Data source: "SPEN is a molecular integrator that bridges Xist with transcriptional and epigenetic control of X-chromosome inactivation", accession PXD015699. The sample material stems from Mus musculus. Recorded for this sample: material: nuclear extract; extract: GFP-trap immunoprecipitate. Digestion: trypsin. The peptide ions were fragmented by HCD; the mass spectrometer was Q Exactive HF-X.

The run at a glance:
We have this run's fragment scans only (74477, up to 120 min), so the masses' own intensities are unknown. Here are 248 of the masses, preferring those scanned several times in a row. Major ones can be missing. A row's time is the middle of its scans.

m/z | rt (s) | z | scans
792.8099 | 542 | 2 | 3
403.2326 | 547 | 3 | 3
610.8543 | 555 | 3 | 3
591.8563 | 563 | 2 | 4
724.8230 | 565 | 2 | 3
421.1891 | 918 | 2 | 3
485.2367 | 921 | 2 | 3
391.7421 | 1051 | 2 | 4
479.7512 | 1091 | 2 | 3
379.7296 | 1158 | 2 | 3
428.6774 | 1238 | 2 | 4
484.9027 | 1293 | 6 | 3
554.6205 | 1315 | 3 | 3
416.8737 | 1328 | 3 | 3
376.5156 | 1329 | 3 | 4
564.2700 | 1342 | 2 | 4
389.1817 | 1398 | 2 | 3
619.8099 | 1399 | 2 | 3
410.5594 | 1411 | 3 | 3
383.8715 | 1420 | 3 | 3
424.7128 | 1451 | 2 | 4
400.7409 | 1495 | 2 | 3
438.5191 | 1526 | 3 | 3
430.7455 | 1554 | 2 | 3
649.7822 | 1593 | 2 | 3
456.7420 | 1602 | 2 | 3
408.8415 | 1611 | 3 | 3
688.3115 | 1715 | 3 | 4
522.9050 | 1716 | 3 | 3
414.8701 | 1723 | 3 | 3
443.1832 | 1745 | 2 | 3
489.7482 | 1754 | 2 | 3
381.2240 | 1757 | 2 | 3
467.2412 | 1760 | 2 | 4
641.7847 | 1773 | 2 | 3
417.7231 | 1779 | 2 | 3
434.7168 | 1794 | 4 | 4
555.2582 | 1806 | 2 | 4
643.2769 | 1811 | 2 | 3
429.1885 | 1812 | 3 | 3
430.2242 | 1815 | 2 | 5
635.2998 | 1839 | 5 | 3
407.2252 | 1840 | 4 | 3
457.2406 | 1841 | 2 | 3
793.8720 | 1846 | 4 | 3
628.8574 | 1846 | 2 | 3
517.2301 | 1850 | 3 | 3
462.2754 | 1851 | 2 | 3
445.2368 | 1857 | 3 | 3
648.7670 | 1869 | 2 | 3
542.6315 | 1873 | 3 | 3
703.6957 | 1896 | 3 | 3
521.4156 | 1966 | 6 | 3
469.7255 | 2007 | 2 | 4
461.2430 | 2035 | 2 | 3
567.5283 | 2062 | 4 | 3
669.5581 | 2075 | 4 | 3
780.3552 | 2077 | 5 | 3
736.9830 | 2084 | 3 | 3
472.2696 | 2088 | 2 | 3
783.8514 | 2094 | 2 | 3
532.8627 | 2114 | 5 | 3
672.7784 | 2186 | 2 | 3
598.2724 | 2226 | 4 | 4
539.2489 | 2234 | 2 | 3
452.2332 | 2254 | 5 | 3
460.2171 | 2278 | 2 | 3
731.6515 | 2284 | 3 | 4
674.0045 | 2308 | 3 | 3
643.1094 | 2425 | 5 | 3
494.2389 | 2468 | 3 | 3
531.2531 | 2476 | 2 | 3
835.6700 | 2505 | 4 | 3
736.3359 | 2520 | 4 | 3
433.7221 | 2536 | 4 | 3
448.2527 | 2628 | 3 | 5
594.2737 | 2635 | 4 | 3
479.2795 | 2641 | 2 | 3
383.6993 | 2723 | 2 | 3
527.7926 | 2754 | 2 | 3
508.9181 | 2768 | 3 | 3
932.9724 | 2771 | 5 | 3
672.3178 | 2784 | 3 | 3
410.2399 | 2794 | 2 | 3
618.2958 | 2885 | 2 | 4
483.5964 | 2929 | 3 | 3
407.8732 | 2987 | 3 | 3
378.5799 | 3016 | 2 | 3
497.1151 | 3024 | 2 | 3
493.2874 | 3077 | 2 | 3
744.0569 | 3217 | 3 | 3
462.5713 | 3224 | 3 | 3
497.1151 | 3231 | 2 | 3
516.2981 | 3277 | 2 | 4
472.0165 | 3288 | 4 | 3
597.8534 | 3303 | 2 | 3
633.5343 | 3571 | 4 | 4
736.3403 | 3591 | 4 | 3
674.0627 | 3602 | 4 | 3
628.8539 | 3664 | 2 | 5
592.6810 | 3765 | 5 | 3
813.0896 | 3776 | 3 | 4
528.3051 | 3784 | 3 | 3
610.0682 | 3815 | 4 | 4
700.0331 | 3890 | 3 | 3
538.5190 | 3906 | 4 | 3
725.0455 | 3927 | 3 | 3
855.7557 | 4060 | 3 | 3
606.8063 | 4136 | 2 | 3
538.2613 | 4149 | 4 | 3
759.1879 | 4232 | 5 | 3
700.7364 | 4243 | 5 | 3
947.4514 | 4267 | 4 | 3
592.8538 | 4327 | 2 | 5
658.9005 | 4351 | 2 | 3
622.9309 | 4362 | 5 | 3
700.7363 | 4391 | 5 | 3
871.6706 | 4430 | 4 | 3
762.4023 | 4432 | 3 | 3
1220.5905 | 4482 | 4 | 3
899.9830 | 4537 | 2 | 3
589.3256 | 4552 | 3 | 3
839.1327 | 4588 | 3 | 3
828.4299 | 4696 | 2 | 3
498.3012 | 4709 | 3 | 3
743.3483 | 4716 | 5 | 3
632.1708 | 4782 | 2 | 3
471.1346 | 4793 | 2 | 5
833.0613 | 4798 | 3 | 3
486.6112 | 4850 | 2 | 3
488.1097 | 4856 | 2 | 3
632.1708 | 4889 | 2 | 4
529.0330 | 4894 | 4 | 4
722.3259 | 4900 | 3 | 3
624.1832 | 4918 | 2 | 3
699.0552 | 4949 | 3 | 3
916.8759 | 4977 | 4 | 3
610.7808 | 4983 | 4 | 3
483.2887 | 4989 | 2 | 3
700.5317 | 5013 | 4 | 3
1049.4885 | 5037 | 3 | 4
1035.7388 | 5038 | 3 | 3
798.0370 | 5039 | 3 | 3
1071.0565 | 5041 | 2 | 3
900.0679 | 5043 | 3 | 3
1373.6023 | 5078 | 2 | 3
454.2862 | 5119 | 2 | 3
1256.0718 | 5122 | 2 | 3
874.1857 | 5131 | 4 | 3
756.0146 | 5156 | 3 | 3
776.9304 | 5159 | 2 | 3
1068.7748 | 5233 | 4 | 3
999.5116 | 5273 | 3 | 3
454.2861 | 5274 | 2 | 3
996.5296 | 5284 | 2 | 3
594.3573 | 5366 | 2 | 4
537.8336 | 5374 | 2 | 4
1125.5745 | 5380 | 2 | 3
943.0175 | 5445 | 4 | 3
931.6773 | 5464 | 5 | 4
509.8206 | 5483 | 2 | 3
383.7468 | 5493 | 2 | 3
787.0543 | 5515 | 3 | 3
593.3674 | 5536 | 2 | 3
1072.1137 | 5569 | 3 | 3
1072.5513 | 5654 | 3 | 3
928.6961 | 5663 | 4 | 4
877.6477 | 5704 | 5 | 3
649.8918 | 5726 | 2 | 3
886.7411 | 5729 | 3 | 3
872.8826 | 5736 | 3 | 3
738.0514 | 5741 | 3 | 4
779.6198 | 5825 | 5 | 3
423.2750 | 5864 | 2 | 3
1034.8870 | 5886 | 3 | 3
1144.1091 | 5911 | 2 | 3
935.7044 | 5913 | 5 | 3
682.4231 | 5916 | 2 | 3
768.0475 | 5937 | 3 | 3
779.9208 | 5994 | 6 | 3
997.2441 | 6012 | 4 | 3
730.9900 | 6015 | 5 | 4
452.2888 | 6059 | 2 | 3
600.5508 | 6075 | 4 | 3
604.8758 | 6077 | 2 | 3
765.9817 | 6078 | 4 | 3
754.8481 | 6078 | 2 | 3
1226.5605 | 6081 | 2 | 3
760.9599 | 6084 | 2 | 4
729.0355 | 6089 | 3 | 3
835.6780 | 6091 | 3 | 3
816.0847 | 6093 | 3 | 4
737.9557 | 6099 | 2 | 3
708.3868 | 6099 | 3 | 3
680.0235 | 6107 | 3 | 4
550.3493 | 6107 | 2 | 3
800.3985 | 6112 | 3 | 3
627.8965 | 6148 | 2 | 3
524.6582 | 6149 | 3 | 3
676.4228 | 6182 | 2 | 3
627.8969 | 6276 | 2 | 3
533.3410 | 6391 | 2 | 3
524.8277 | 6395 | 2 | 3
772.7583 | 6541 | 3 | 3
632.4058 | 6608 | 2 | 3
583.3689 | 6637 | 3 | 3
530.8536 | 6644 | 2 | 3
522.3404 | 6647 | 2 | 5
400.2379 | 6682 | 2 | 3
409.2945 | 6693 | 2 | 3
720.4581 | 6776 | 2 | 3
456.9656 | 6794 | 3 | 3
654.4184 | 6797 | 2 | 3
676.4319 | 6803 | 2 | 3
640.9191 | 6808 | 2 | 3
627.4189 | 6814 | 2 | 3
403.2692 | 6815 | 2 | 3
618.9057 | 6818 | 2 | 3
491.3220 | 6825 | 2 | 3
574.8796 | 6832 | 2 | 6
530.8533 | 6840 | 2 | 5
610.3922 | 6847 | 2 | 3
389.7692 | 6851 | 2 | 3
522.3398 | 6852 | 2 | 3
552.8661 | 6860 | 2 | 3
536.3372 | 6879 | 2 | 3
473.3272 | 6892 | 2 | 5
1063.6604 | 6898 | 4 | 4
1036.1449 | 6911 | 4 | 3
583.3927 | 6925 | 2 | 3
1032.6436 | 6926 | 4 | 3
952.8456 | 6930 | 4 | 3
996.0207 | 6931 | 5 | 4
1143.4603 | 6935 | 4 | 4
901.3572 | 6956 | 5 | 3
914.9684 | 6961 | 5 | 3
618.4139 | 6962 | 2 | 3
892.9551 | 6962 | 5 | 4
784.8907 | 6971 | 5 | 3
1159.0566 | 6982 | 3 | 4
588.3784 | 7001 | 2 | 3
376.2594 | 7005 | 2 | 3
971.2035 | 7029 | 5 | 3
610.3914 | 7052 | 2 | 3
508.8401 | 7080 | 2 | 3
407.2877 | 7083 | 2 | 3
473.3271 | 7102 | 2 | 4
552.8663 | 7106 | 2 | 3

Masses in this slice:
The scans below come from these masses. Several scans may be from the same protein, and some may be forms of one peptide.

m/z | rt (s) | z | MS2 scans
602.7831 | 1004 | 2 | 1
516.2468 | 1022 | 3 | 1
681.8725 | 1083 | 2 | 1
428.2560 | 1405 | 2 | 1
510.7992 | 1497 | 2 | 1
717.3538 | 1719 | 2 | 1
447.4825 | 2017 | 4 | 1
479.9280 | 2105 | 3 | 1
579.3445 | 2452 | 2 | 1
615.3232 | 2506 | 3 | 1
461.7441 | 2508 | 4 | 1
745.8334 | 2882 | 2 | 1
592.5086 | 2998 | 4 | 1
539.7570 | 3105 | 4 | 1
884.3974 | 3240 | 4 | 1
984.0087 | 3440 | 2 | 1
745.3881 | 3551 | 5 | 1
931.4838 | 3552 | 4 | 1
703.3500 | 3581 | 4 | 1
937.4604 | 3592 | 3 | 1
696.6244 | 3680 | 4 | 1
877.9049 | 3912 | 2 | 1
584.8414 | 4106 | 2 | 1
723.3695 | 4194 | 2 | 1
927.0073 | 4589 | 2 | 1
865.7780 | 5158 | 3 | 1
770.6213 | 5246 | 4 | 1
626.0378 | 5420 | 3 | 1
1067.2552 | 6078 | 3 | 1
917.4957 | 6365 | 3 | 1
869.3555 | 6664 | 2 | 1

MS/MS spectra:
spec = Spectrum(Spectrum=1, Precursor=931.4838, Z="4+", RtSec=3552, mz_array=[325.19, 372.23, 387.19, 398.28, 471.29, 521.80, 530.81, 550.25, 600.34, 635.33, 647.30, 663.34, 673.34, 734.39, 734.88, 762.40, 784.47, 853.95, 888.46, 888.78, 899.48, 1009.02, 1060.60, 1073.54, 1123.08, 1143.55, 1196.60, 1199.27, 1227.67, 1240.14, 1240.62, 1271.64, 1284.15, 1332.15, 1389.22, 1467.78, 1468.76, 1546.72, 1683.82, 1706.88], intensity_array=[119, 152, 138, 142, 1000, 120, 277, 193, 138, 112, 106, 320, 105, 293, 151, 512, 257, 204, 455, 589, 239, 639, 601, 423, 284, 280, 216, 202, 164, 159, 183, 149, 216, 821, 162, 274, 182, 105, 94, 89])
Top hit: KEEYIVGKLPSSFVEPVHSEPVKDEDALEPQVK
Posterior probability: 99%
Protein: A-kinase anchor protein 1, mitochondrial (Akap1, O08715)
Fragment assignments: 325.19 (internal PQV), 387.19 (b3), 398.28 (internal IVGK), 471.29 (y4), 521.80 (b9-H2O++), 530.81 (b9++), 550.25 (b4), 600.34 (y5), 647.30 (internal PSSFVE), 663.34 (b5), 734.39 (y13++), 762.40 (b6), 784.47 (y7), 853.95 (b15++), 888.46 (y24+++), 899.48 (y8), 1009.02 (y18++), 1060.60 (b9), 1073.54 (y19++), 1123.08 (y20++), 1143.55 (y10), 1196.60 (y21++), 1227.67 (b11-NH3), 1240.14 (y22++), 1271.64 (y11), 1332.15 (y24++), 1467.78 (y13), 1683.82 (y15), 1706.88 (b15)

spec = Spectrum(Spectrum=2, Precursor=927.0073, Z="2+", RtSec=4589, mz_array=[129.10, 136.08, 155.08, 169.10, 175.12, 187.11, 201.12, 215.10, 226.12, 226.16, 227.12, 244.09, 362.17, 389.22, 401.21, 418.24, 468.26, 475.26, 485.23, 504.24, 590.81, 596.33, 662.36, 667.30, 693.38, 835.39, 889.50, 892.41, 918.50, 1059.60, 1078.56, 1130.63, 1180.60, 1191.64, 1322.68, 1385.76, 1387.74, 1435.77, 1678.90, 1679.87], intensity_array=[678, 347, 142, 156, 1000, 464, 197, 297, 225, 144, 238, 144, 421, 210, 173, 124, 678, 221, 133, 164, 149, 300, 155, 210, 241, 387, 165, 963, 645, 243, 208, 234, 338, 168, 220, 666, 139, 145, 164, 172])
Top hit: [Gln->pyro-Glu]-QISRPSAAGINLMIGSVR
Posterior probability: 99%
Protein: ATP-dependent RNA helicase A (Dhx9, O70133)
Fragment assignments: 169.10 (internal SV-H2O), 175.12 (y1), 187.11 (internal SV), 201.12 (internal IS), 401.21 (y4-NH3), 418.24 (y4), 468.26 (b4), 596.33 (b12++), 662.36 (y6), 693.38 (y14++), 889.50 (y8), 918.50 (precursor-NH3++), 1059.60 (y10), 1078.56 (b11), 1130.63 (y11), 1191.64 (b12), 1322.68 (b13), 1385.76 (y14), 1435.77 (b14), 1678.90 (b17)

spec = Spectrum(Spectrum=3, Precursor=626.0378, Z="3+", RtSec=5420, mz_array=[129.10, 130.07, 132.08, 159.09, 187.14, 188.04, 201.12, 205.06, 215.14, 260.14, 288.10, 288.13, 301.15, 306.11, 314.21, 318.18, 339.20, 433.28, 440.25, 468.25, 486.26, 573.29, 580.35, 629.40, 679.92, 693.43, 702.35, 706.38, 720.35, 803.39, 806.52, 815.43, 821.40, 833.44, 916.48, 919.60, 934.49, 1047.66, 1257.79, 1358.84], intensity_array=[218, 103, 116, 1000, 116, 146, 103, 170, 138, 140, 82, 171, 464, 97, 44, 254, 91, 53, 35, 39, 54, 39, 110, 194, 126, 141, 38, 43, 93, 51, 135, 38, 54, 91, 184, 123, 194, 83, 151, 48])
Top hit: GM[Oxidation]TLVTPLQLLLFASKK
Posterior probability: 99%
Protein: ATP-dependent RNA helicase A (Dhx9, O70133)
Fragment assignments: 129.10 (y1-H2O), 205.06 (b2), 288.10 (b3-H2O), 306.11 (b3), 314.21 (internal TLV), 339.20 (internal PLQ), 433.28 (y4), 440.25 (internal TPLQ), 580.35 (y5), 629.40 (y11++), 679.92 (y12++), 693.43 (y6), 806.52 (y7), 919.60 (y8), 1047.66 (y9), 1257.79 (y11), 1358.84 (y12)
Apparently also in the isolation window: LDKESFLTWL (2+, m/z 626.33): 318.18 (y2), 486.26 (b4), 573.29 (b5), 833.44 (b7), 934.49 (b8)

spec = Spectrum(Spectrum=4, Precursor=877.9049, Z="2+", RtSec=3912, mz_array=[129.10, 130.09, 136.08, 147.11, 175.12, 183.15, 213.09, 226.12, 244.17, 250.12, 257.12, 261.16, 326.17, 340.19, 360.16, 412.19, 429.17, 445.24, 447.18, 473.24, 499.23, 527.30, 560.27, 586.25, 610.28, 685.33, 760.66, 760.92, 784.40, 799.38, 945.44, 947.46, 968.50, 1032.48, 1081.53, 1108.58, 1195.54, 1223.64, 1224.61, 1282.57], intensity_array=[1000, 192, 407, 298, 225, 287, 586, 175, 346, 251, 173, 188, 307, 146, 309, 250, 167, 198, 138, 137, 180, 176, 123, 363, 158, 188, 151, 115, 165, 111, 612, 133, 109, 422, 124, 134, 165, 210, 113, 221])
Top hit: LPDFSYSPYVSSHQQ
Posterior probability: 99%
Protein: S100P-binding protein (S100pbp, Q9D5K4)
Fragment assignments: 136.08 (Imm-Y), 183.15 (a2), 257.12 (y2-H2O), 326.17 (b3), 360.16 (internal PDF), 412.19 (y3), 445.24 (a4), 473.24 (b4), 499.23 (y4), 560.27 (b5), 685.33 (y6), 945.44 (y8), 1032.48 (y9), 1195.54 (y10), 1282.57 (y11)

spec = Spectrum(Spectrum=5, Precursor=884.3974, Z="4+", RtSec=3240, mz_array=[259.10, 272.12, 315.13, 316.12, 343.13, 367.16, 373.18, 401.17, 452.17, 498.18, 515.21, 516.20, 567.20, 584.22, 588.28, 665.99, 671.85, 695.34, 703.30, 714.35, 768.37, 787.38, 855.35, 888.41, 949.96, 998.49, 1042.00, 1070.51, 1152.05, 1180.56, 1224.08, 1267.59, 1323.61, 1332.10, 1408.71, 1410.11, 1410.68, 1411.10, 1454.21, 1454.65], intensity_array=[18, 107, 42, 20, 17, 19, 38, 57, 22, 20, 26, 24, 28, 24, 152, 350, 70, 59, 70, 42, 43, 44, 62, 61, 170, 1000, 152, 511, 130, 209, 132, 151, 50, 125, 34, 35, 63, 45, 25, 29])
Top hit: AEAENNSGVESSGYGSPGPTWDRGANLKDYYSR
Posterior probability: 90%
Protein: a variant or close relative of ATP-dependent RNA helicase A (Dhx9, O70133)
Fragment assignments: 259.10 (internal NSG), 272.12 (b3), 315.13 (internal AEN), 316.12 (internal NNS), 401.17 (b4), 498.18 (b5-NH3), 515.21 (b5), 588.28 (y4), 665.99 (y17+++), 671.85 (y11++), 703.30 (y5), 768.37 (y20+++), 787.38 (y21+++), 855.35 (b9-NH3), 888.41 (y24+++), 949.96 (y16++), 998.49 (y17++), 1042.00 (y18++), 1070.51 (y19++), 1152.05 (y20++), 1180.56 (y21++), 1224.08 (y22++), 1267.59 (y23++), 1323.61 (y24-NH3++), 1332.10 (y24++)

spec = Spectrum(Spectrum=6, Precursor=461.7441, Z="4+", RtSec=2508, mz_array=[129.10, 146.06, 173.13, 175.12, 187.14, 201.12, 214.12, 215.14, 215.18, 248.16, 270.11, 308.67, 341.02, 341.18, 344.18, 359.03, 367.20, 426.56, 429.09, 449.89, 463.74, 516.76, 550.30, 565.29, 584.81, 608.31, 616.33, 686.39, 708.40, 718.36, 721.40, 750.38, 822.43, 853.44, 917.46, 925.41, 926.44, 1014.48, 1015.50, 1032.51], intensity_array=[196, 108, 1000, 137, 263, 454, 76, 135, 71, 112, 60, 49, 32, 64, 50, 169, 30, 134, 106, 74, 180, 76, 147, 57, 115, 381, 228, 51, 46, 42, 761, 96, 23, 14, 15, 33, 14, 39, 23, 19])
Top hit: EEQRKVFDPVPDGVTK
Posterior probability: 90%
Protein: ATP-dependent RNA helicase A (Dhx9, O70133)
Fragment assignments: 129.10 (y1-H2O), 248.16 (y2), 308.67 (y6++), 516.76 (b8++), 565.29 (b9++), 616.33 (y6), 1014.48 (b8-H2O), 1015.50 (b8-NH3), 1032.51 (b8)

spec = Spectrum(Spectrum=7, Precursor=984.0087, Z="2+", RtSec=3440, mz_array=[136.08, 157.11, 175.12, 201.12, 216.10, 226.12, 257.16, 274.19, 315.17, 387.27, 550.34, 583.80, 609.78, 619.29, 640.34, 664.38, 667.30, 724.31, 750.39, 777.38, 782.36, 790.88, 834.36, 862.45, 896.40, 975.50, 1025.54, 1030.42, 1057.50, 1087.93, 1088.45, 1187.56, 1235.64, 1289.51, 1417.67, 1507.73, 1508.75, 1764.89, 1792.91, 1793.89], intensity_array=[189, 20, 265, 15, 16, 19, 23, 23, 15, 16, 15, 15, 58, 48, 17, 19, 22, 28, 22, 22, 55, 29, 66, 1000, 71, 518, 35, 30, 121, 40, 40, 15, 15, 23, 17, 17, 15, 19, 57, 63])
Top hit: KDAQSNAARDFVNYLVR
Posterior probability: 99%
Protein: ATP-dependent RNA helicase A (Dhx9, O70133)
Fragment assignments: 136.08 (Imm-Y), 157.11 (y1-H2O), 175.12 (y1), 216.10 (internal QS), 226.12 (b2-H2O), 257.16 (y2-NH3), 274.19 (y2), 315.17 (b3), 387.27 (y3), 550.34 (y4), 664.38 (y5), 782.36 (b14-NH3++), 790.88 (b14++), 862.45 (y15++), 975.50 (precursor-NH3++), 1025.54 (y8), 1057.50 (b10), 1235.64 (y10-NH3), 1417.67 (b13), 1792.91 (b16)

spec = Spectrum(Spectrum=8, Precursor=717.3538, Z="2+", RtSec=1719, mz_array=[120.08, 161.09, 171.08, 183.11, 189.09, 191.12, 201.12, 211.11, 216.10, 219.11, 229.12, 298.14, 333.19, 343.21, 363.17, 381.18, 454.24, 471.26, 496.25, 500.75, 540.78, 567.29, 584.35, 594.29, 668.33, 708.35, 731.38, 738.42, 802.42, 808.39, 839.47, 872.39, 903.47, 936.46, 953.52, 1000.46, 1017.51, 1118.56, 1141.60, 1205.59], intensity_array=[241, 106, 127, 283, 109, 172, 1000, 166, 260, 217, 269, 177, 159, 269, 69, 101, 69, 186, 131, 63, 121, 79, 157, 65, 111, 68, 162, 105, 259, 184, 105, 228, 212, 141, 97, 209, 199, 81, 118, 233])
Top hit: EVSTNTAM[Oxidation]IQTSK[Label:13C(6)15N(2)]
Posterior probability: 99%
Fragment assignments: 161.09 (internal ST-CO), 171.08 (internal ST-H2O), 189.09 (internal ST), 201.12 (a2), 211.11 (b2-H2O), 216.10 (internal TN), 229.12 (b2), 298.14 (b3-H2O), 343.21 (y3), 454.24 (y4-NH3), 471.26 (y4), 500.75 (y9-NH3++), 584.35 (y5), 594.29 (y11-H2O++), 708.35 (precursor-H2O++), 731.38 (y6), 738.42 (y7-CH4SO), 802.42 (y7), 839.47 (y8-CH4SO), 903.47 (y8), 953.52 (y9-CH4SO), 1017.51 (y9), 1118.56 (y10), 1141.60 (y11-CH4SO), 1205.59 (y11)

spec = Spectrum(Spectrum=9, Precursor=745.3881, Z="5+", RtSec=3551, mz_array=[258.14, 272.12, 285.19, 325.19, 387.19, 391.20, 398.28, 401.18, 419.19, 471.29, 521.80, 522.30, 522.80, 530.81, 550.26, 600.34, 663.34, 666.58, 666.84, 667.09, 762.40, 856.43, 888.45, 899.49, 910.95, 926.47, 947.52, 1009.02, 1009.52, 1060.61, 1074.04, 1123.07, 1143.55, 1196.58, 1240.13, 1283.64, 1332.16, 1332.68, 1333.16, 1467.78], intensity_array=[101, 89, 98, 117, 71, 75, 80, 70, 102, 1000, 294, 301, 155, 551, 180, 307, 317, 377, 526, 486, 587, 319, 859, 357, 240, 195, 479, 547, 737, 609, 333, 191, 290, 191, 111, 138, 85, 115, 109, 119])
Same neutral mass as scan 1, at another charge and at about the same time. The peaks in common include that scan's y8, y10, y13, y18++, y20++, y22++, y24++ and y24+++.
Top hit: KEEYIVGKLPSSFVEPVHSEPVKDEDALEPQVK
Posterior probability: 99%
Protein: A-kinase anchor protein 1, mitochondrial (Akap1, O08715)
Fragment assignments: 258.14 (b2), 272.12 (internal PSS), 285.19 (internal VGK), 325.19 (internal PQV), 387.19 (b3), 398.28 (internal IVGK), 419.19 (internal PSSF), 471.29 (y4), 521.80 (b9-H2O++), 522.30 (b9-H2O++ isotope), 530.81 (b9++), 550.26 (b4), 600.34 (y5), 663.34 (b5), 762.40 (b6), 888.45 (y24+++), 899.49 (y8), 910.95 (y16++), 947.52 (b8), 1009.02 (y18++), 1009.52 (y18++ isotope), 1060.61 (b9), 1123.07 (y20++), 1143.55 (y10), 1240.13 (y22++), 1283.64 (y23++), 1332.16 (y24++), 1467.78 (y13)

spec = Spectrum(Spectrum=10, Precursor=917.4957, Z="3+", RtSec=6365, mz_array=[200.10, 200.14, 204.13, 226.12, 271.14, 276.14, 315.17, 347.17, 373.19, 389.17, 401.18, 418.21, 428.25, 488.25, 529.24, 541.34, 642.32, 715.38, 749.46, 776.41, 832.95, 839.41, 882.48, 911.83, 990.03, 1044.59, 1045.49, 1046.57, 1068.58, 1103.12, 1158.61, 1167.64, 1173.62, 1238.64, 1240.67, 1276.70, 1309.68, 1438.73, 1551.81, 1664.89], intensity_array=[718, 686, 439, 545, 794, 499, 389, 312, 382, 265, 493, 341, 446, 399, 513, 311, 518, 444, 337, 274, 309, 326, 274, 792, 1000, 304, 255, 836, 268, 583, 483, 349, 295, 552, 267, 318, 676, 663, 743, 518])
Top hit: QAAFQLISQVILEATEEFRATTVGK
Posterior probability: 99%
Protein: A-kinase anchor protein 1, mitochondrial (Akap1, O08715)
Fragment assignments: 200.10 (b2), 204.13 (y2), 271.14 (b3), 276.14 (internal FQ), 315.17 (internal SQV), 347.17 (internal AFQ), 401.18 (b4-NH3), 418.21 (b4), 428.25 (internal ISQV), 529.24 (b5-NH3), 642.32 (b6-NH3), 776.41 (y14++), 832.95 (y15++), 882.48 (y16++), 911.83 (precursor-NH3+++), 990.03 (y18++), 1046.57 (y19++), 1068.58 (b10-H2O), 1103.12 (y20++), 1238.64 (y11), 1240.67 (y22++), 1309.68 (y12), 1438.73 (y13), 1551.81 (y14), 1664.89 (y15)

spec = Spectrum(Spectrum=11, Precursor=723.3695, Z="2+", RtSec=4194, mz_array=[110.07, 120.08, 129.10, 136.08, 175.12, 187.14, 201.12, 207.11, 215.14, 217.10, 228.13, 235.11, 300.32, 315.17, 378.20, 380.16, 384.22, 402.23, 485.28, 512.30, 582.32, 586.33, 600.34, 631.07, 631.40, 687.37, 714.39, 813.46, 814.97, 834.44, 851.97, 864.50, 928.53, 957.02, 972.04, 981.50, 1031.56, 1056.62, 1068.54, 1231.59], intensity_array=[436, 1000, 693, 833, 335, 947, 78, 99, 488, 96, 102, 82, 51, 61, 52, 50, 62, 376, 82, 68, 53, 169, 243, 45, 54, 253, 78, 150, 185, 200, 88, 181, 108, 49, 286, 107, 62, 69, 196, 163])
Top hit: TLYSFFSPTPTGK
Posterior probability: 99%
Protein: Uracil-DNA glycosylase (Ung, P97931)
Fragment assignments: 120.08 (Imm-F), 129.10 (y1-H2O), 136.08 (Imm-Y), 187.14 (a2), 207.11 (internal SF-CO), 215.14 (b2), 217.10 (internal SF-H2O), 235.11 (internal SF), 378.20 (b3), 384.22 (y4-H2O), 402.23 (y4), 582.32 (y6-H2O), 600.34 (y6), 687.37 (y7), 834.44 (y8), 981.50 (y9), 1068.54 (y10), 1231.59 (y11)
Apparently also in the isolation window: AGVSQVLNRLTFASTLSHLR (3+, m/z 724.07): 175.12 (y1), 228.13 (b3), 315.17 (b4), 512.30 (y4), 813.46 (y7), 1031.56 (y9)

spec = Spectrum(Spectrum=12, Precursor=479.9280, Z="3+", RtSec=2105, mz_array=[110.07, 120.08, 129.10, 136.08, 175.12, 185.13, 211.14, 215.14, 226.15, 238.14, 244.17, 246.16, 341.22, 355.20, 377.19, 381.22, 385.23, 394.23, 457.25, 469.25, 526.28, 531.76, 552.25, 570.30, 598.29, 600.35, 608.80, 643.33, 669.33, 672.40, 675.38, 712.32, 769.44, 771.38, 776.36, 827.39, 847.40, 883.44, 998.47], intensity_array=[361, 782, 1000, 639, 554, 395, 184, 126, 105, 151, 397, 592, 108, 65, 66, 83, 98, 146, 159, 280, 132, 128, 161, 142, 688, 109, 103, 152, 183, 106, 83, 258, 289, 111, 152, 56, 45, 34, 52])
Top hit: RTPNEAPSVLEPK
Posterior probability: 90%
Protein: Arginine/serine-rich protein PNISR (Pnisr, A2AJT4)
Fragment assignments: 129.10 (y1-H2O), 226.15 (y2-H2O), 244.17 (y2), 355.20 (y3-H2O), 385.23 (y7++), 469.25 (b4), 526.28 (internal PSVLE), 570.30 (a5), 598.29 (b5), 669.33 (b6), 672.40 (y6), 769.44 (y7)

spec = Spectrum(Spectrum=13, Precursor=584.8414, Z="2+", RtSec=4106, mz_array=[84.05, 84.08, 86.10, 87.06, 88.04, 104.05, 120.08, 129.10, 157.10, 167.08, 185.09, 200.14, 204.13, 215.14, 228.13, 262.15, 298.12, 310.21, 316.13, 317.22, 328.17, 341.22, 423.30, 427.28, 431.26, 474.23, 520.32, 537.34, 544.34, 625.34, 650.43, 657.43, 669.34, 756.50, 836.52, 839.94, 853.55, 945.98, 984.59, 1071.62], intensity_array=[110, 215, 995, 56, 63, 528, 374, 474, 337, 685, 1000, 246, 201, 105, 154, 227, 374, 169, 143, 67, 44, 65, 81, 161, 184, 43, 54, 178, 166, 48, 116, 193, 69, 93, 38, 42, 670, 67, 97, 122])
Top hit: PSMPVILNIGK
Posterior probability: 99%
Protein: ATP-dependent RNA helicase A (Dhx9, O70133)
Fragment assignments: 84.08 (Imm-K-NH3), 86.10 (Imm-L/I), 87.06 (Imm-N), 104.05 (Imm-M), 129.10 (y1-H2O), 157.10 (a2), 167.08 (b2-H2O), 185.09 (b2), 200.14 (internal LN-CO), 204.13 (y2), 228.13 (internal LN), 298.12 (b3-H2O), 310.21 (internal PVI), 316.13 (b3), 317.22 (y3), 328.17 (internal MPV), 341.22 (internal ILN), 423.30 (internal PVIL), 427.28 (y8++), 431.26 (y4), 537.34 (internal PVILN), 544.34 (y5), 625.34 (b6), 650.43 (internal PVILNI), 657.43 (y6), 756.50 (y7), 836.52 (y8-NH3), 853.55 (y8), 984.59 (y9), 1071.62 (y10)

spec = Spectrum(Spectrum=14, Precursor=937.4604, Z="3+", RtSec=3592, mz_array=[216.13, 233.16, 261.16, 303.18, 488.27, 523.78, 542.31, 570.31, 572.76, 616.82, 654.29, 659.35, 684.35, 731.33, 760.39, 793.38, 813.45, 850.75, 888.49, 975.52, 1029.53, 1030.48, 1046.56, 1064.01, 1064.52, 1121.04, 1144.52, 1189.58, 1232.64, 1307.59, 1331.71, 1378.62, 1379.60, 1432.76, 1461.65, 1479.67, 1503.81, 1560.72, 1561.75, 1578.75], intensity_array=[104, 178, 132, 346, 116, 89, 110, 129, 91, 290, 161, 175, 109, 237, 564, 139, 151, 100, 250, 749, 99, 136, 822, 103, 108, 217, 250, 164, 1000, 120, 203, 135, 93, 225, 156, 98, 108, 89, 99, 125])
Top hit: LFTAHNNMTNYATVWASKTNLEQR
Posterior probability: 99%
Protein: ATP-dependent RNA helicase A (Dhx9, O70133)
Fragment assignments: 216.13 (internal SK), 233.16 (a2), 261.16 (b2), 303.18 (y2), 488.27 (y8++), 523.78 (y9++), 542.31 (a5), 570.31 (b5), 572.76 (b10++), 616.82 (y10++), 654.29 (b11++), 659.35 (y5), 684.35 (b6), 731.33 (b13-H2O++), 760.39 (y6), 850.75 (y22+++), 888.49 (y7), 975.52 (y8), 1029.53 (y9-NH3), 1030.48 (b9), 1046.56 (y9), 1064.01 (y18++), 1121.04 (y19++), 1144.52 (b10), 1189.58 (y20++), 1232.64 (y10), 1307.59 (b11), 1331.71 (y11), 1378.62 (b12), 1432.76 (y12), 1461.65 (b13-H2O), 1479.67 (b13), 1560.72 (b14-H2O), 1578.75 (b14)

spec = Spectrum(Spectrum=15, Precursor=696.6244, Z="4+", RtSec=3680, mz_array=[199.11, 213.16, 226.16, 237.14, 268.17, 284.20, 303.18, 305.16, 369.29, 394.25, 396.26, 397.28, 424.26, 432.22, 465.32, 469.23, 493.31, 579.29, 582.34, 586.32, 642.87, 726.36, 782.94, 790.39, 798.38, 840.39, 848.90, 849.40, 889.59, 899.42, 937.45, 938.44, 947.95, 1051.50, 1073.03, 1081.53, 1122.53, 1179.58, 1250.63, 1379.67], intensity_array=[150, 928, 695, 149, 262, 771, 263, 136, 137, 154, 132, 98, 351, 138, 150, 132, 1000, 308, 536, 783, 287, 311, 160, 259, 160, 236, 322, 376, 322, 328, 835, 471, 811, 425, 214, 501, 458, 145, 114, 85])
Top hit: LVAIPKPAVPTTTDEKANPNFFEQR
Posterior probability: 99%
Protein: AF4/FMR2 family member 4 (Aff4, Q9ESC8)
Fragment assignments: 199.11 (internal PT), 213.16 (b2), 226.16 (internal PK), 268.17 (internal PAV), 284.20 (b3), 303.18 (y2), 369.29 (a4), 394.25 (internal PKPA), 396.26 (internal KPAV), 397.28 (b4), 432.22 (y3), 469.23 (y7++), 493.31 (internal PKPAV), 579.29 (y4), 726.36 (y5), 798.38 (y13++), 840.39 (y6), 848.90 (y14++), 849.40 (y14++ isotope), 889.59 (b9), 899.42 (y15++), 937.45 (y7), 947.95 (y16++), 1051.50 (y8), 1073.03 (y19-NH3++), 1081.53 (y19++), 1122.53 (y9), 1250.63 (y10), 1379.67 (y11)

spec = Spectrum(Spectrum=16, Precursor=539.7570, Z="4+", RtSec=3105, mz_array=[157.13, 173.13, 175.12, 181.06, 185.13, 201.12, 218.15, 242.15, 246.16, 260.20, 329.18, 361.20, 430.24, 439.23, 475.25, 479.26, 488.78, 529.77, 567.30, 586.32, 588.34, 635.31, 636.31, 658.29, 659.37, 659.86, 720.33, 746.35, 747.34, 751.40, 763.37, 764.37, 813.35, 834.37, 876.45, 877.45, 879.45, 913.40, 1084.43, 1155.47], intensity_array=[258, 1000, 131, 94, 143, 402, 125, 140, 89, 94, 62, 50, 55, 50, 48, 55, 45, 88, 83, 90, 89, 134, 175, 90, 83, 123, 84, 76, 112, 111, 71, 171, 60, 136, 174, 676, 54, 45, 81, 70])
Top hit: LAFDDRNYSADHYLQEAK
Posterior probability: 90%
Protein: AF4/FMR2 family member 4 (Aff4, Q9ESC8)
Fragment assignments: 157.13 (a2), 185.13 (b2), 201.12 (y2-NH3), 218.15 (y2), 329.18 (y3-H2O), 475.25 (y4), 588.34 (y5), 751.40 (y6)

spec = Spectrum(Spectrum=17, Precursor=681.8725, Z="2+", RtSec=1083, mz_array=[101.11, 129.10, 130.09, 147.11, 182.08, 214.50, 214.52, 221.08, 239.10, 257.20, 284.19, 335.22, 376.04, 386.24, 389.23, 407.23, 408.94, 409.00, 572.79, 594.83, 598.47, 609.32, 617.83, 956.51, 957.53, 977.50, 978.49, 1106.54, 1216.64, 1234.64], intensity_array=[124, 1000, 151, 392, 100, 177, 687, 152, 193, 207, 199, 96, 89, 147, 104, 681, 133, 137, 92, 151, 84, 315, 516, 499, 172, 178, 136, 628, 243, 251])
Top hit: KKEGERVEPYK
Posterior probability: 99%
Protein: ATP-dependent RNA helicase A (Dhx9, O70133)
Fragment assignments: 101.11 (a1), 129.10 (y1-H2O), 130.09 (y1-NH3), 147.11 (y1), 257.20 (b2), 386.24 (b3), 407.23 (y3), 609.32 (y10-NH3++), 617.83 (y10++), 956.51 (b8), 977.50 (y8), 1106.54 (y9), 1216.64 (b10), 1234.64 (y10)

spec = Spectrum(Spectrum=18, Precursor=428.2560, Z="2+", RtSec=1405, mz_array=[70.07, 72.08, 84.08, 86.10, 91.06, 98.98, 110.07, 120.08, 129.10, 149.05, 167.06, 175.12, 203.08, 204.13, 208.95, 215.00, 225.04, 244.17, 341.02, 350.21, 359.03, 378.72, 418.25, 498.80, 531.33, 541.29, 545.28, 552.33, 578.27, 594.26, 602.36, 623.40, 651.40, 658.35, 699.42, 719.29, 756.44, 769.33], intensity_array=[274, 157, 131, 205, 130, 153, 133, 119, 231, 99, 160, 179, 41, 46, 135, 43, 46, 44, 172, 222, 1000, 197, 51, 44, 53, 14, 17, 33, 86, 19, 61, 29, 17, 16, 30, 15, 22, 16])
Top hit: VGPAIKDR
Posterior probability: 99%
Protein: A-kinase anchor protein 1, mitochondrial (Akap1, O08715)
Fragment assignments: 70.07 (Imm-P), 72.08 (Imm-V), 84.08 (Imm-K-NH3), 86.10 (Imm-L/I), 129.10 (a2), 175.12 (y1), 350.21 (y6++), 378.72 (y7++), 418.25 (y3), 531.33 (y4), 602.36 (y5), 699.42 (y6), 756.44 (y7)

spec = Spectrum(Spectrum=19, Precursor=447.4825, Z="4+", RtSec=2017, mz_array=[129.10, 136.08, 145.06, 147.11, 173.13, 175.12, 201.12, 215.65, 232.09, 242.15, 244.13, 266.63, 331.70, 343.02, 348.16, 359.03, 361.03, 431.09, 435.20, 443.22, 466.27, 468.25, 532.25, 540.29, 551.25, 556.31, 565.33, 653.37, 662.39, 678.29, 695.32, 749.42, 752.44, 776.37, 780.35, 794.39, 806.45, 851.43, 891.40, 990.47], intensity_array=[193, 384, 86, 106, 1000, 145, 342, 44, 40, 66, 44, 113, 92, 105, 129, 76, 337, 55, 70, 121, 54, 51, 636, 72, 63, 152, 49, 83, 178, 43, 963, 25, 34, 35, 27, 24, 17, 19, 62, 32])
Top hit: KDQAILQVDGNHGTYK
Posterior probability: 99%
Protein: PHD finger protein 11 (Phf11, A6H5X4)
Fragment assignments: 129.10 (y1-H2O), 136.08 (Imm-Y), 147.11 (y1), 244.13 (b2), 443.22 (b4), 468.25 (y4), 551.25 (y10-NH3++), 556.31 (b5), 776.37 (y7), 891.40 (y8), 990.47 (y9)
Apparently also in the isolation window: SGSPVATFK (2+, m/z 447.24): 145.06 (b2), 232.09 (b3), 466.27 (y4), 565.33 (y5), 662.39 (y6), 749.42 (y7)

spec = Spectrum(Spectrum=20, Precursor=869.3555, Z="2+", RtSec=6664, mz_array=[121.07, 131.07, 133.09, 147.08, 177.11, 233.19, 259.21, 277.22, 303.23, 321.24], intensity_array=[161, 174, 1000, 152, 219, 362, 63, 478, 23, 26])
Top hit: none found

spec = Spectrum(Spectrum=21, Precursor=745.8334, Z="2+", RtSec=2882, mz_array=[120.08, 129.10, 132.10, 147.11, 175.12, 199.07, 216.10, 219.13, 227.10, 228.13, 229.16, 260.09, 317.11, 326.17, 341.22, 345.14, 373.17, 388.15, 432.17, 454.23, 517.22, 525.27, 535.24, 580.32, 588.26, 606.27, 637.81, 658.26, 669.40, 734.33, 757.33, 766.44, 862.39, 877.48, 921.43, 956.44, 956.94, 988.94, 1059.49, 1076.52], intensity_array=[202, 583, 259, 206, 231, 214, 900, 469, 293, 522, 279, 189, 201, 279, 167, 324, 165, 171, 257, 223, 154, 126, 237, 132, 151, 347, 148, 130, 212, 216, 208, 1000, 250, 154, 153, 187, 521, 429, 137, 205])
Top hit: SQESPEVQAGSGDSL
Posterior probability: 99%
Protein: PHD finger protein 11 (Phf11, A6H5X4)
Fragment assignments: 132.10 (y1), 199.07 (b2-NH3), 216.10 (b2), 219.13 (y2), 260.09 (internal SGD), 317.11 (internal GSGD), 326.17 (internal PEV), 345.14 (b3), 373.17 (y4-H2O), 432.17 (b4), 454.23 (internal PEVQ), 517.22 (y6-H2O), 525.27 (internal PEVQA), 535.24 (y6), 588.26 (y7-H2O), 606.27 (y7), 734.33 (y8), 757.33 (b7), 1059.49 (y11)

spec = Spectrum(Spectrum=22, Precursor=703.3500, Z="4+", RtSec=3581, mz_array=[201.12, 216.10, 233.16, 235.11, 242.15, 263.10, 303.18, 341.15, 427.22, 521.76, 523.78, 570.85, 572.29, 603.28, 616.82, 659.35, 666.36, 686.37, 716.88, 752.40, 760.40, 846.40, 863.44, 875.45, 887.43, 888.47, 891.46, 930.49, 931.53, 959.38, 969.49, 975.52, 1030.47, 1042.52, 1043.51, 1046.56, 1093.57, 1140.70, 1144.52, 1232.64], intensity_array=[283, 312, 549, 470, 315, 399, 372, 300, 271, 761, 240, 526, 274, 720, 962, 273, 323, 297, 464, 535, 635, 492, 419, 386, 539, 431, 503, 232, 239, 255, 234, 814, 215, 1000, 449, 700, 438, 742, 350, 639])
Same neutral mass as scan 14, in a different charge state and at about the same time. Recurring here: that scan's y2, y5, y6, y8, y9, y9++, y10 and y10++.
Top hit: LFTAHNNMTNYATVWASKTNLEQR
Posterior probability: 90%
Protein: ATP-dependent RNA helicase A (Dhx9, O70133)
Fragment assignments: 233.16 (a2), 303.18 (y2), 523.78 (y9++), 616.82 (y10++), 659.35 (y5), 666.36 (y11++), 716.88 (y12++), 752.40 (y13++), 760.40 (y6), 975.52 (y8), 1030.47 (b9), 1046.56 (y9), 1144.52 (b10), 1232.64 (y10)

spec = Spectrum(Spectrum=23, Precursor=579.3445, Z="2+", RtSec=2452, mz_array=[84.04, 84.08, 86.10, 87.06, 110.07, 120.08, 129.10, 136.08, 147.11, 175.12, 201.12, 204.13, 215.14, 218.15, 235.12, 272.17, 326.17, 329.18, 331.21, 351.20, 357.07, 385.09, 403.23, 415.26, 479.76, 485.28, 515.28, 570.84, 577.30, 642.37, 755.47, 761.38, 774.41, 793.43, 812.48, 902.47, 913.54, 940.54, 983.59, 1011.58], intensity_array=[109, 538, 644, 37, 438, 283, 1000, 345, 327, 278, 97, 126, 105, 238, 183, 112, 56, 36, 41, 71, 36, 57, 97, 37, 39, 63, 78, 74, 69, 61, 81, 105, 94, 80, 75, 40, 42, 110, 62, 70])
Top hit: MLRQILGQAK
Posterior probability: 99%
Protein: Cytochrome c oxidase subunit NDUFA4 (Ndufa4, Q62425)
Fragment assignments: 84.04 (Imm-Q-NH3), 84.08 (Imm-K-NH3), 86.10 (Imm-L/I), 129.10 (y1-H2O), 147.11 (y1), 201.12 (y2-NH3), 218.15 (y2), 329.18 (y3-NH3), 403.23 (y4), 570.84 (precursor-NH3++), 642.37 (b5), 755.47 (b6), 812.48 (b7), 940.54 (b8), 983.59 (a9), 1011.58 (b9)

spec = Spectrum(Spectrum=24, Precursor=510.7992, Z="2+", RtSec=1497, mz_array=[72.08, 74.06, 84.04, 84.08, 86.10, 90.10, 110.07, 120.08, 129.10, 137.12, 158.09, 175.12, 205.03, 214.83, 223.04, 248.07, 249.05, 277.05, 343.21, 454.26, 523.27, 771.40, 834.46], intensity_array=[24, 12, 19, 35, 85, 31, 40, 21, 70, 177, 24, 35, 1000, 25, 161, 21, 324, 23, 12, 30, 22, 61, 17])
Top hit: LK[Label:13C(6)15N(2)]DELASTK[Label:13C(6)15N(2)]
Posterior probability: 80%
Protein: B-cell receptor-associated protein 31 (Bcap31, Q61335), if the peptide is right
Fragment assignments: 74.06 (Imm-T), 84.04 (Imm-E-H2O), 86.10 (Imm-L/I), 137.12 (y1-H2O), 343.21 (y3), 454.26 (y8++), 771.40 (y7)

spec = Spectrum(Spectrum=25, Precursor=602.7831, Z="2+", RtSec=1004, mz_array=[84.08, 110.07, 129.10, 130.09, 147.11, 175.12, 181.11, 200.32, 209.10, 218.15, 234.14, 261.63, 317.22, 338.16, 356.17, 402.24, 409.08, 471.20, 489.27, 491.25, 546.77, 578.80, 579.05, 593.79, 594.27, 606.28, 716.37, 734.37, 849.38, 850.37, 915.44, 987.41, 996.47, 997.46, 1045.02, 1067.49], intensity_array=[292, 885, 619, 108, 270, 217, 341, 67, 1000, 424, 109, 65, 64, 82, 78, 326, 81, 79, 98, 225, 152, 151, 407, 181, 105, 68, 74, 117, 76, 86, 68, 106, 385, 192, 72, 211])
Top hit: HAFDKDSGEAK
Posterior probability: 99%
Protein: S100P-binding protein (S100pbp, Q9D5K4)
Fragment assignments: 84.08 (Imm-K-NH3), 110.07 (Imm-H), 129.10 (y1-H2O), 130.09 (y1-NH3), 147.11 (y1), 181.11 (a2), 209.10 (b2), 218.15 (y2), 338.16 (b3-H2O), 356.17 (b3), 471.20 (b4), 491.25 (y5), 593.79 (precursor-H2O++), 594.27 (precursor-NH3++), 606.28 (y6), 716.37 (y7-H2O), 734.37 (y7), 849.38 (y8), 987.41 (b9), 996.47 (y9), 1067.49 (y10)

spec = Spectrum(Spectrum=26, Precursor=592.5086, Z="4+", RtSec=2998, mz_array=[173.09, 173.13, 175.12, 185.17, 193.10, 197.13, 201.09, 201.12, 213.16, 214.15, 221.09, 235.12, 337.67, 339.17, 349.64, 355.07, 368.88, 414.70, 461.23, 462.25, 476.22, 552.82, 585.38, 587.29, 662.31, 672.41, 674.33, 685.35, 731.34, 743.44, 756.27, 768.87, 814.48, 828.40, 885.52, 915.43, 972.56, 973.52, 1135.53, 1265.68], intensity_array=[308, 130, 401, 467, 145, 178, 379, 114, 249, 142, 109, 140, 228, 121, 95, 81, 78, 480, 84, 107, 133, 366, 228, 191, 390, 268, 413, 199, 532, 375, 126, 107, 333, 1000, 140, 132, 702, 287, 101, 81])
Top hit: AEAENNSGVESSGYGSPGPTWDR
Posterior probability: 90%
Protein: a variant or close relative of ATP-dependent RNA helicase A (Dhx9, O70133)
Fragment assignments: 173.09 (a2), 175.12 (y1), 193.10 (internal GY-CO), 201.09 (b2), 221.09 (internal GY), 337.67 (y5++), 339.17 (internal SPGP), 414.70 (y7++), 476.22 (y3), 674.33 (y5), 731.34 (y6), 828.40 (y7), 915.43 (y8)

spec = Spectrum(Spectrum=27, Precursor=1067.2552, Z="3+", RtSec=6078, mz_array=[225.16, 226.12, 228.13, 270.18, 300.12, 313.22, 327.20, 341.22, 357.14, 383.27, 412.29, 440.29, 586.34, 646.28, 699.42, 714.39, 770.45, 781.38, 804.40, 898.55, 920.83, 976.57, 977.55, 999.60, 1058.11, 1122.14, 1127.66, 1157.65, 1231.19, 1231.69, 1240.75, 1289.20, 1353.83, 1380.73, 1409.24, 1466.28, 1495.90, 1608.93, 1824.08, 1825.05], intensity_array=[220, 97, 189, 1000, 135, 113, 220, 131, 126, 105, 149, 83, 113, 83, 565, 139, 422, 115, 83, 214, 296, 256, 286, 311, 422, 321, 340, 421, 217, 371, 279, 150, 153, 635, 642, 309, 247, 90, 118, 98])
Top hit: GLVLGPSDFAQYQSQIAALLQTKAPLAATAR
Posterior probability: 99%
Protein: Transcription factor Sp5 (Sp5, Q9JHX2)
Fragment assignments: 270.18 (b3), 300.12 (internal PSD), 357.14 (internal GPSD), 383.27 (b4), 412.29 (a5), 440.29 (b5), 646.28 (internal PSDFAQ), 699.42 (y7), 770.45 (y8), 898.55 (y9), 976.57 (y19++), 999.60 (y10), 1058.11 (y20++), 1122.14 (y21++), 1127.66 (y11), 1157.65 (y22++), 1231.19 (y23++), 1231.69 (y23++ isotope), 1240.75 (y12), 1353.83 (y13), 1380.73 (y26++), 1409.24 (y27++), 1495.90 (y15), 1824.08 (y18)

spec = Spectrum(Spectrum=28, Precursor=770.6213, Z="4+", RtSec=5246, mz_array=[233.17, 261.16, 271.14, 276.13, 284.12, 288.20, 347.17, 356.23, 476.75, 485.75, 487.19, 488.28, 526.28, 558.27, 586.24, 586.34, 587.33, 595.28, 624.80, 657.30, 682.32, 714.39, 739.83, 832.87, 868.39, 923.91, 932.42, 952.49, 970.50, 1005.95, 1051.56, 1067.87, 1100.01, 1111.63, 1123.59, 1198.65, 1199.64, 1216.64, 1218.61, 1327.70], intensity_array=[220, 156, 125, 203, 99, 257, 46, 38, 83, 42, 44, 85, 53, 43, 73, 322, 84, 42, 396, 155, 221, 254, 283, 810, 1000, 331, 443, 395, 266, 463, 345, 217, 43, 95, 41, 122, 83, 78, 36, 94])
Top hit: FSDHVALLSVFQAWDDARMSGEEAEIR
Posterior probability: 90%
Protein: ATP-dependent RNA helicase A (Dhx9, O70133)
Fragment assignments: 276.13 (internal FQ), 288.20 (y2), 347.17 (internal FQA), 476.75 (b9-H2O++), 485.75 (b9++), 487.19 (b4), 488.28 (y4), 526.28 (b10-H2O++), 624.80 (y11++), 657.30 (b6), 682.32 (y12++), 739.83 (y13++), 832.87 (y14++), 868.39 (y15++), 923.91 (y16-NH3++), 932.42 (y16++), 952.49 (b9-H2O), 970.50 (b9), 1005.95 (y17++), 1051.56 (b10-H2O), 1216.64 (b11)

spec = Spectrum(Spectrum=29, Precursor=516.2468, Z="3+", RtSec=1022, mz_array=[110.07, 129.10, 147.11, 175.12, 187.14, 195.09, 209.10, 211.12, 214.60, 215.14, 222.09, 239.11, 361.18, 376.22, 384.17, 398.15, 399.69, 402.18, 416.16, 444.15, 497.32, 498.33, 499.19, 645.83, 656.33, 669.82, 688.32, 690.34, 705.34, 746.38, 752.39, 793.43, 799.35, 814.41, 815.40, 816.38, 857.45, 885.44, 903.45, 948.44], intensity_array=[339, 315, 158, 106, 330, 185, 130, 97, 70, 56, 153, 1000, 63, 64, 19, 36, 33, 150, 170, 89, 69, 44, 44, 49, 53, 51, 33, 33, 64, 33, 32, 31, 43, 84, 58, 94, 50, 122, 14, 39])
Top hit: HAFDKDSGEAKGER
Posterior probability: 90%
Protein: S100P-binding protein (S100pbp, Q9D5K4)
Fragment assignments: 110.07 (Imm-H), 175.12 (y1), 209.10 (b2), 361.18 (y3), 669.82 (y12++), 705.34 (y13++), 746.38 (y7), 815.40 (y8-H2O), 816.38 (y8-NH3), 948.44 (y9)

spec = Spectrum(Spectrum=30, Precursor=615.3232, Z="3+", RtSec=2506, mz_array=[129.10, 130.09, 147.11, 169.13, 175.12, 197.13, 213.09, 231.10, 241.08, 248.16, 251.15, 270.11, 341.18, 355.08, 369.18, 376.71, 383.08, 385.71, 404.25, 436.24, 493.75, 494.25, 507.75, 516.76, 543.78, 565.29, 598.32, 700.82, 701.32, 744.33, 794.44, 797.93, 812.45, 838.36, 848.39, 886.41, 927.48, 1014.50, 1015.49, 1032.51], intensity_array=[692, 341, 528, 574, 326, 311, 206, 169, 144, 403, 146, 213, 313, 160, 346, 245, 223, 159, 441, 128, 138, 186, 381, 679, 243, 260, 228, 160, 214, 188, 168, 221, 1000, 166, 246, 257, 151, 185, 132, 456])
The same neutral mass as scan 6, in a different charge state and at about the same time. The peaks in common include that scan's b8, b8++, b9++ and y2.
Top hit: EEQRKVFDPVPDGVTK
Posterior probability: 90%
Protein: ATP-dependent RNA helicase A (Dhx9, O70133)
Fragment assignments: 129.10 (y1-H2O), 130.09 (y1-NH3), 147.11 (y1), 169.13 (internal PV-CO), 197.13 (internal PV), 213.09 (internal DP), 231.10 (a2), 241.08 (b2-H2O), 248.16 (y2), 270.11 (internal PDG), 369.18 (internal VPDG), 376.71 (b6-H2O++), 385.71 (b6++), 404.25 (y4), 507.75 (b8-H2O++), 516.76 (b8++), 565.29 (b9++), 598.32 (y6-H2O), 794.44 (y8-H2O), 812.45 (y8), 927.48 (y9), 1014.50 (b8-H2O), 1015.49 (b8-NH3), 1032.51 (b8)

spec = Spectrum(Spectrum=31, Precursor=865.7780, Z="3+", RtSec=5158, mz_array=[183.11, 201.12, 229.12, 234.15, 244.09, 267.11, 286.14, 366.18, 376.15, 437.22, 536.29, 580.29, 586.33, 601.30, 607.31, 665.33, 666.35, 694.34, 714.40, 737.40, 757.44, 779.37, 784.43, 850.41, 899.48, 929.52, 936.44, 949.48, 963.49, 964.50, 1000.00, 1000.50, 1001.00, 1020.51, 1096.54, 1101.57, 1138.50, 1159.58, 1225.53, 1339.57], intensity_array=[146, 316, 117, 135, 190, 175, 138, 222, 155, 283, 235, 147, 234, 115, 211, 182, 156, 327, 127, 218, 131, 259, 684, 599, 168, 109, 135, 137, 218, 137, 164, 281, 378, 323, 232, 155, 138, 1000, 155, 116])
Top hit: IGQPGAAAAPDFLQVPYDPALGSPSR
Posterior probability: 90%
Protein: Transcription factor Sp5 (Sp5, Q9JHX2)
Fragment assignments: 376.15 (internal PYD), 580.29 (y11++), 601.30 (internal PDFLQ), 666.35 (b8), 737.40 (b9), 784.43 (y8), 949.48 (b11), 1001.00 (y19++), 1096.54 (b12), 1159.58 (y11)

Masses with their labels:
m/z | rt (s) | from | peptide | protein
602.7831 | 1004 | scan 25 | HAFDKDSGEAK | S100pbp
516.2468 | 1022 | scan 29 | HAFDKDSGEAKGER | S100pbp
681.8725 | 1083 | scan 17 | KKEGERVEPYK | Dhx9
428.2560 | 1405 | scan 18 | VGPAIKDR | Akap1
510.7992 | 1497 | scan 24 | LK[Label:13C(6)15N(2)]DELASTK[Label:13C(6)15N(2)] (uncertain) | Bcap31, if the peptide is right
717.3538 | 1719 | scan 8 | EVSTNTAM[Oxidation]IQTSK[Label:13C(6)15N(2)] | -
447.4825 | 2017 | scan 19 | KDQAILQVDGNHGTYK | Phf11
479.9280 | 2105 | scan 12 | RTPNEAPSVLEPK | Pnisr
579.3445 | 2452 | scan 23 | MLRQILGQAK | Ndufa4
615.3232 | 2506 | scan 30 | EEQRKVFDPVPDGVTK | Dhx9
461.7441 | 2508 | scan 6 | EEQRKVFDPVPDGVTK | Dhx9
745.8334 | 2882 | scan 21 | SQESPEVQAGSGDSL | Phf11
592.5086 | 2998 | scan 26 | AEAENNSGVESSGYGSPGPTWDR | a variant or close relative of Dhx9
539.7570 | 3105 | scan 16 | LAFDDRNYSADHYLQEAK | Aff4
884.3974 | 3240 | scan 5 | AEAENNSGVESSGYGSPGPTWDRGANLKDYYSR | a variant or close relative of Dhx9
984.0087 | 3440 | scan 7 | KDAQSNAARDFVNYLVR | Dhx9
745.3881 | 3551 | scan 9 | KEEYIVGKLPSSFVEPVHSEPVKDEDALEPQVK | Akap1
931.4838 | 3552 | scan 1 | KEEYIVGKLPSSFVEPVHSEPVKDEDALEPQVK | Akap1
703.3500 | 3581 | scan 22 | LFTAHNNMTNYATVWASKTNLEQR | Dhx9
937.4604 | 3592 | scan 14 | LFTAHNNMTNYATVWASKTNLEQR | Dhx9
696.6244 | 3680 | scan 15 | LVAIPKPAVPTTTDEKANPNFFEQR | Aff4
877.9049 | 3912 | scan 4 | LPDFSYSPYVSSHQQ | S100pbp
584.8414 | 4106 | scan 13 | PSMPVILNIGK | Dhx9
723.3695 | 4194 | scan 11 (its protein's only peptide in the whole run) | TLYSFFSPTPTGK | Ung (rests on one peptide)
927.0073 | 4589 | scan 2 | [Gln->pyro-Glu]-QISRPSAAGINLMIGSVR | Dhx9
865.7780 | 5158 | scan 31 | IGQPGAAAAPDFLQVPYDPALGSPSR | Sp5
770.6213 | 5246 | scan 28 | FSDHVALLSVFQAWDDARMSGEEAEIR | Dhx9
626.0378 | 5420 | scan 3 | GM[Oxidation]TLVTPLQLLLFASKK | Dhx9
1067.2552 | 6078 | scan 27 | GLVLGPSDFAQYQSQIAALLQTKAPLAATAR | Sp5
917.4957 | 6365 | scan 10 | QAAFQLISQVILEATEEFRATTVGK | Akap1
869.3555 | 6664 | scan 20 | not assigned | -

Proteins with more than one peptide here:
- Scans 1, 9, 10 and 18: 3 peptides of A-kinase anchor protein 1, mitochondrial (Akap1, O08715). These scans cover residues 45-52, 248-280 and 308-332 of its 857 residues.
- Scans 2, 3, 5, 6, 7, 13, 14, 17, 22, 26, 28 and 30: 10 peptides of ATP-dependent RNA helicase A (Dhx9, O70133) or of its close relatives.
- Scans 4, 25 and 29: 3 peptides of S100P-binding protein (S100pbp, Q9D5K4). These scans cover residues 264-277 and 382-396 of its 396 residues.
- Scans 15 and 16: 2 peptides of AF4/FMR2 family member 4 (Aff4, Q9ESC8). These scans cover residues 74-98 and 903-920 of its 1160 residues.
- Scans 19 and 21: 2 peptides of PHD finger protein 11 (Phf11, A6H5X4). These scans cover residues 121-136 and 323-337 of its 337 residues.
- Scans 27 and 31: 2 peptides of Transcription factor Sp5 (Sp5, Q9JHX2). These scans cover residues 43-68 and 239-269 of its 398 residues.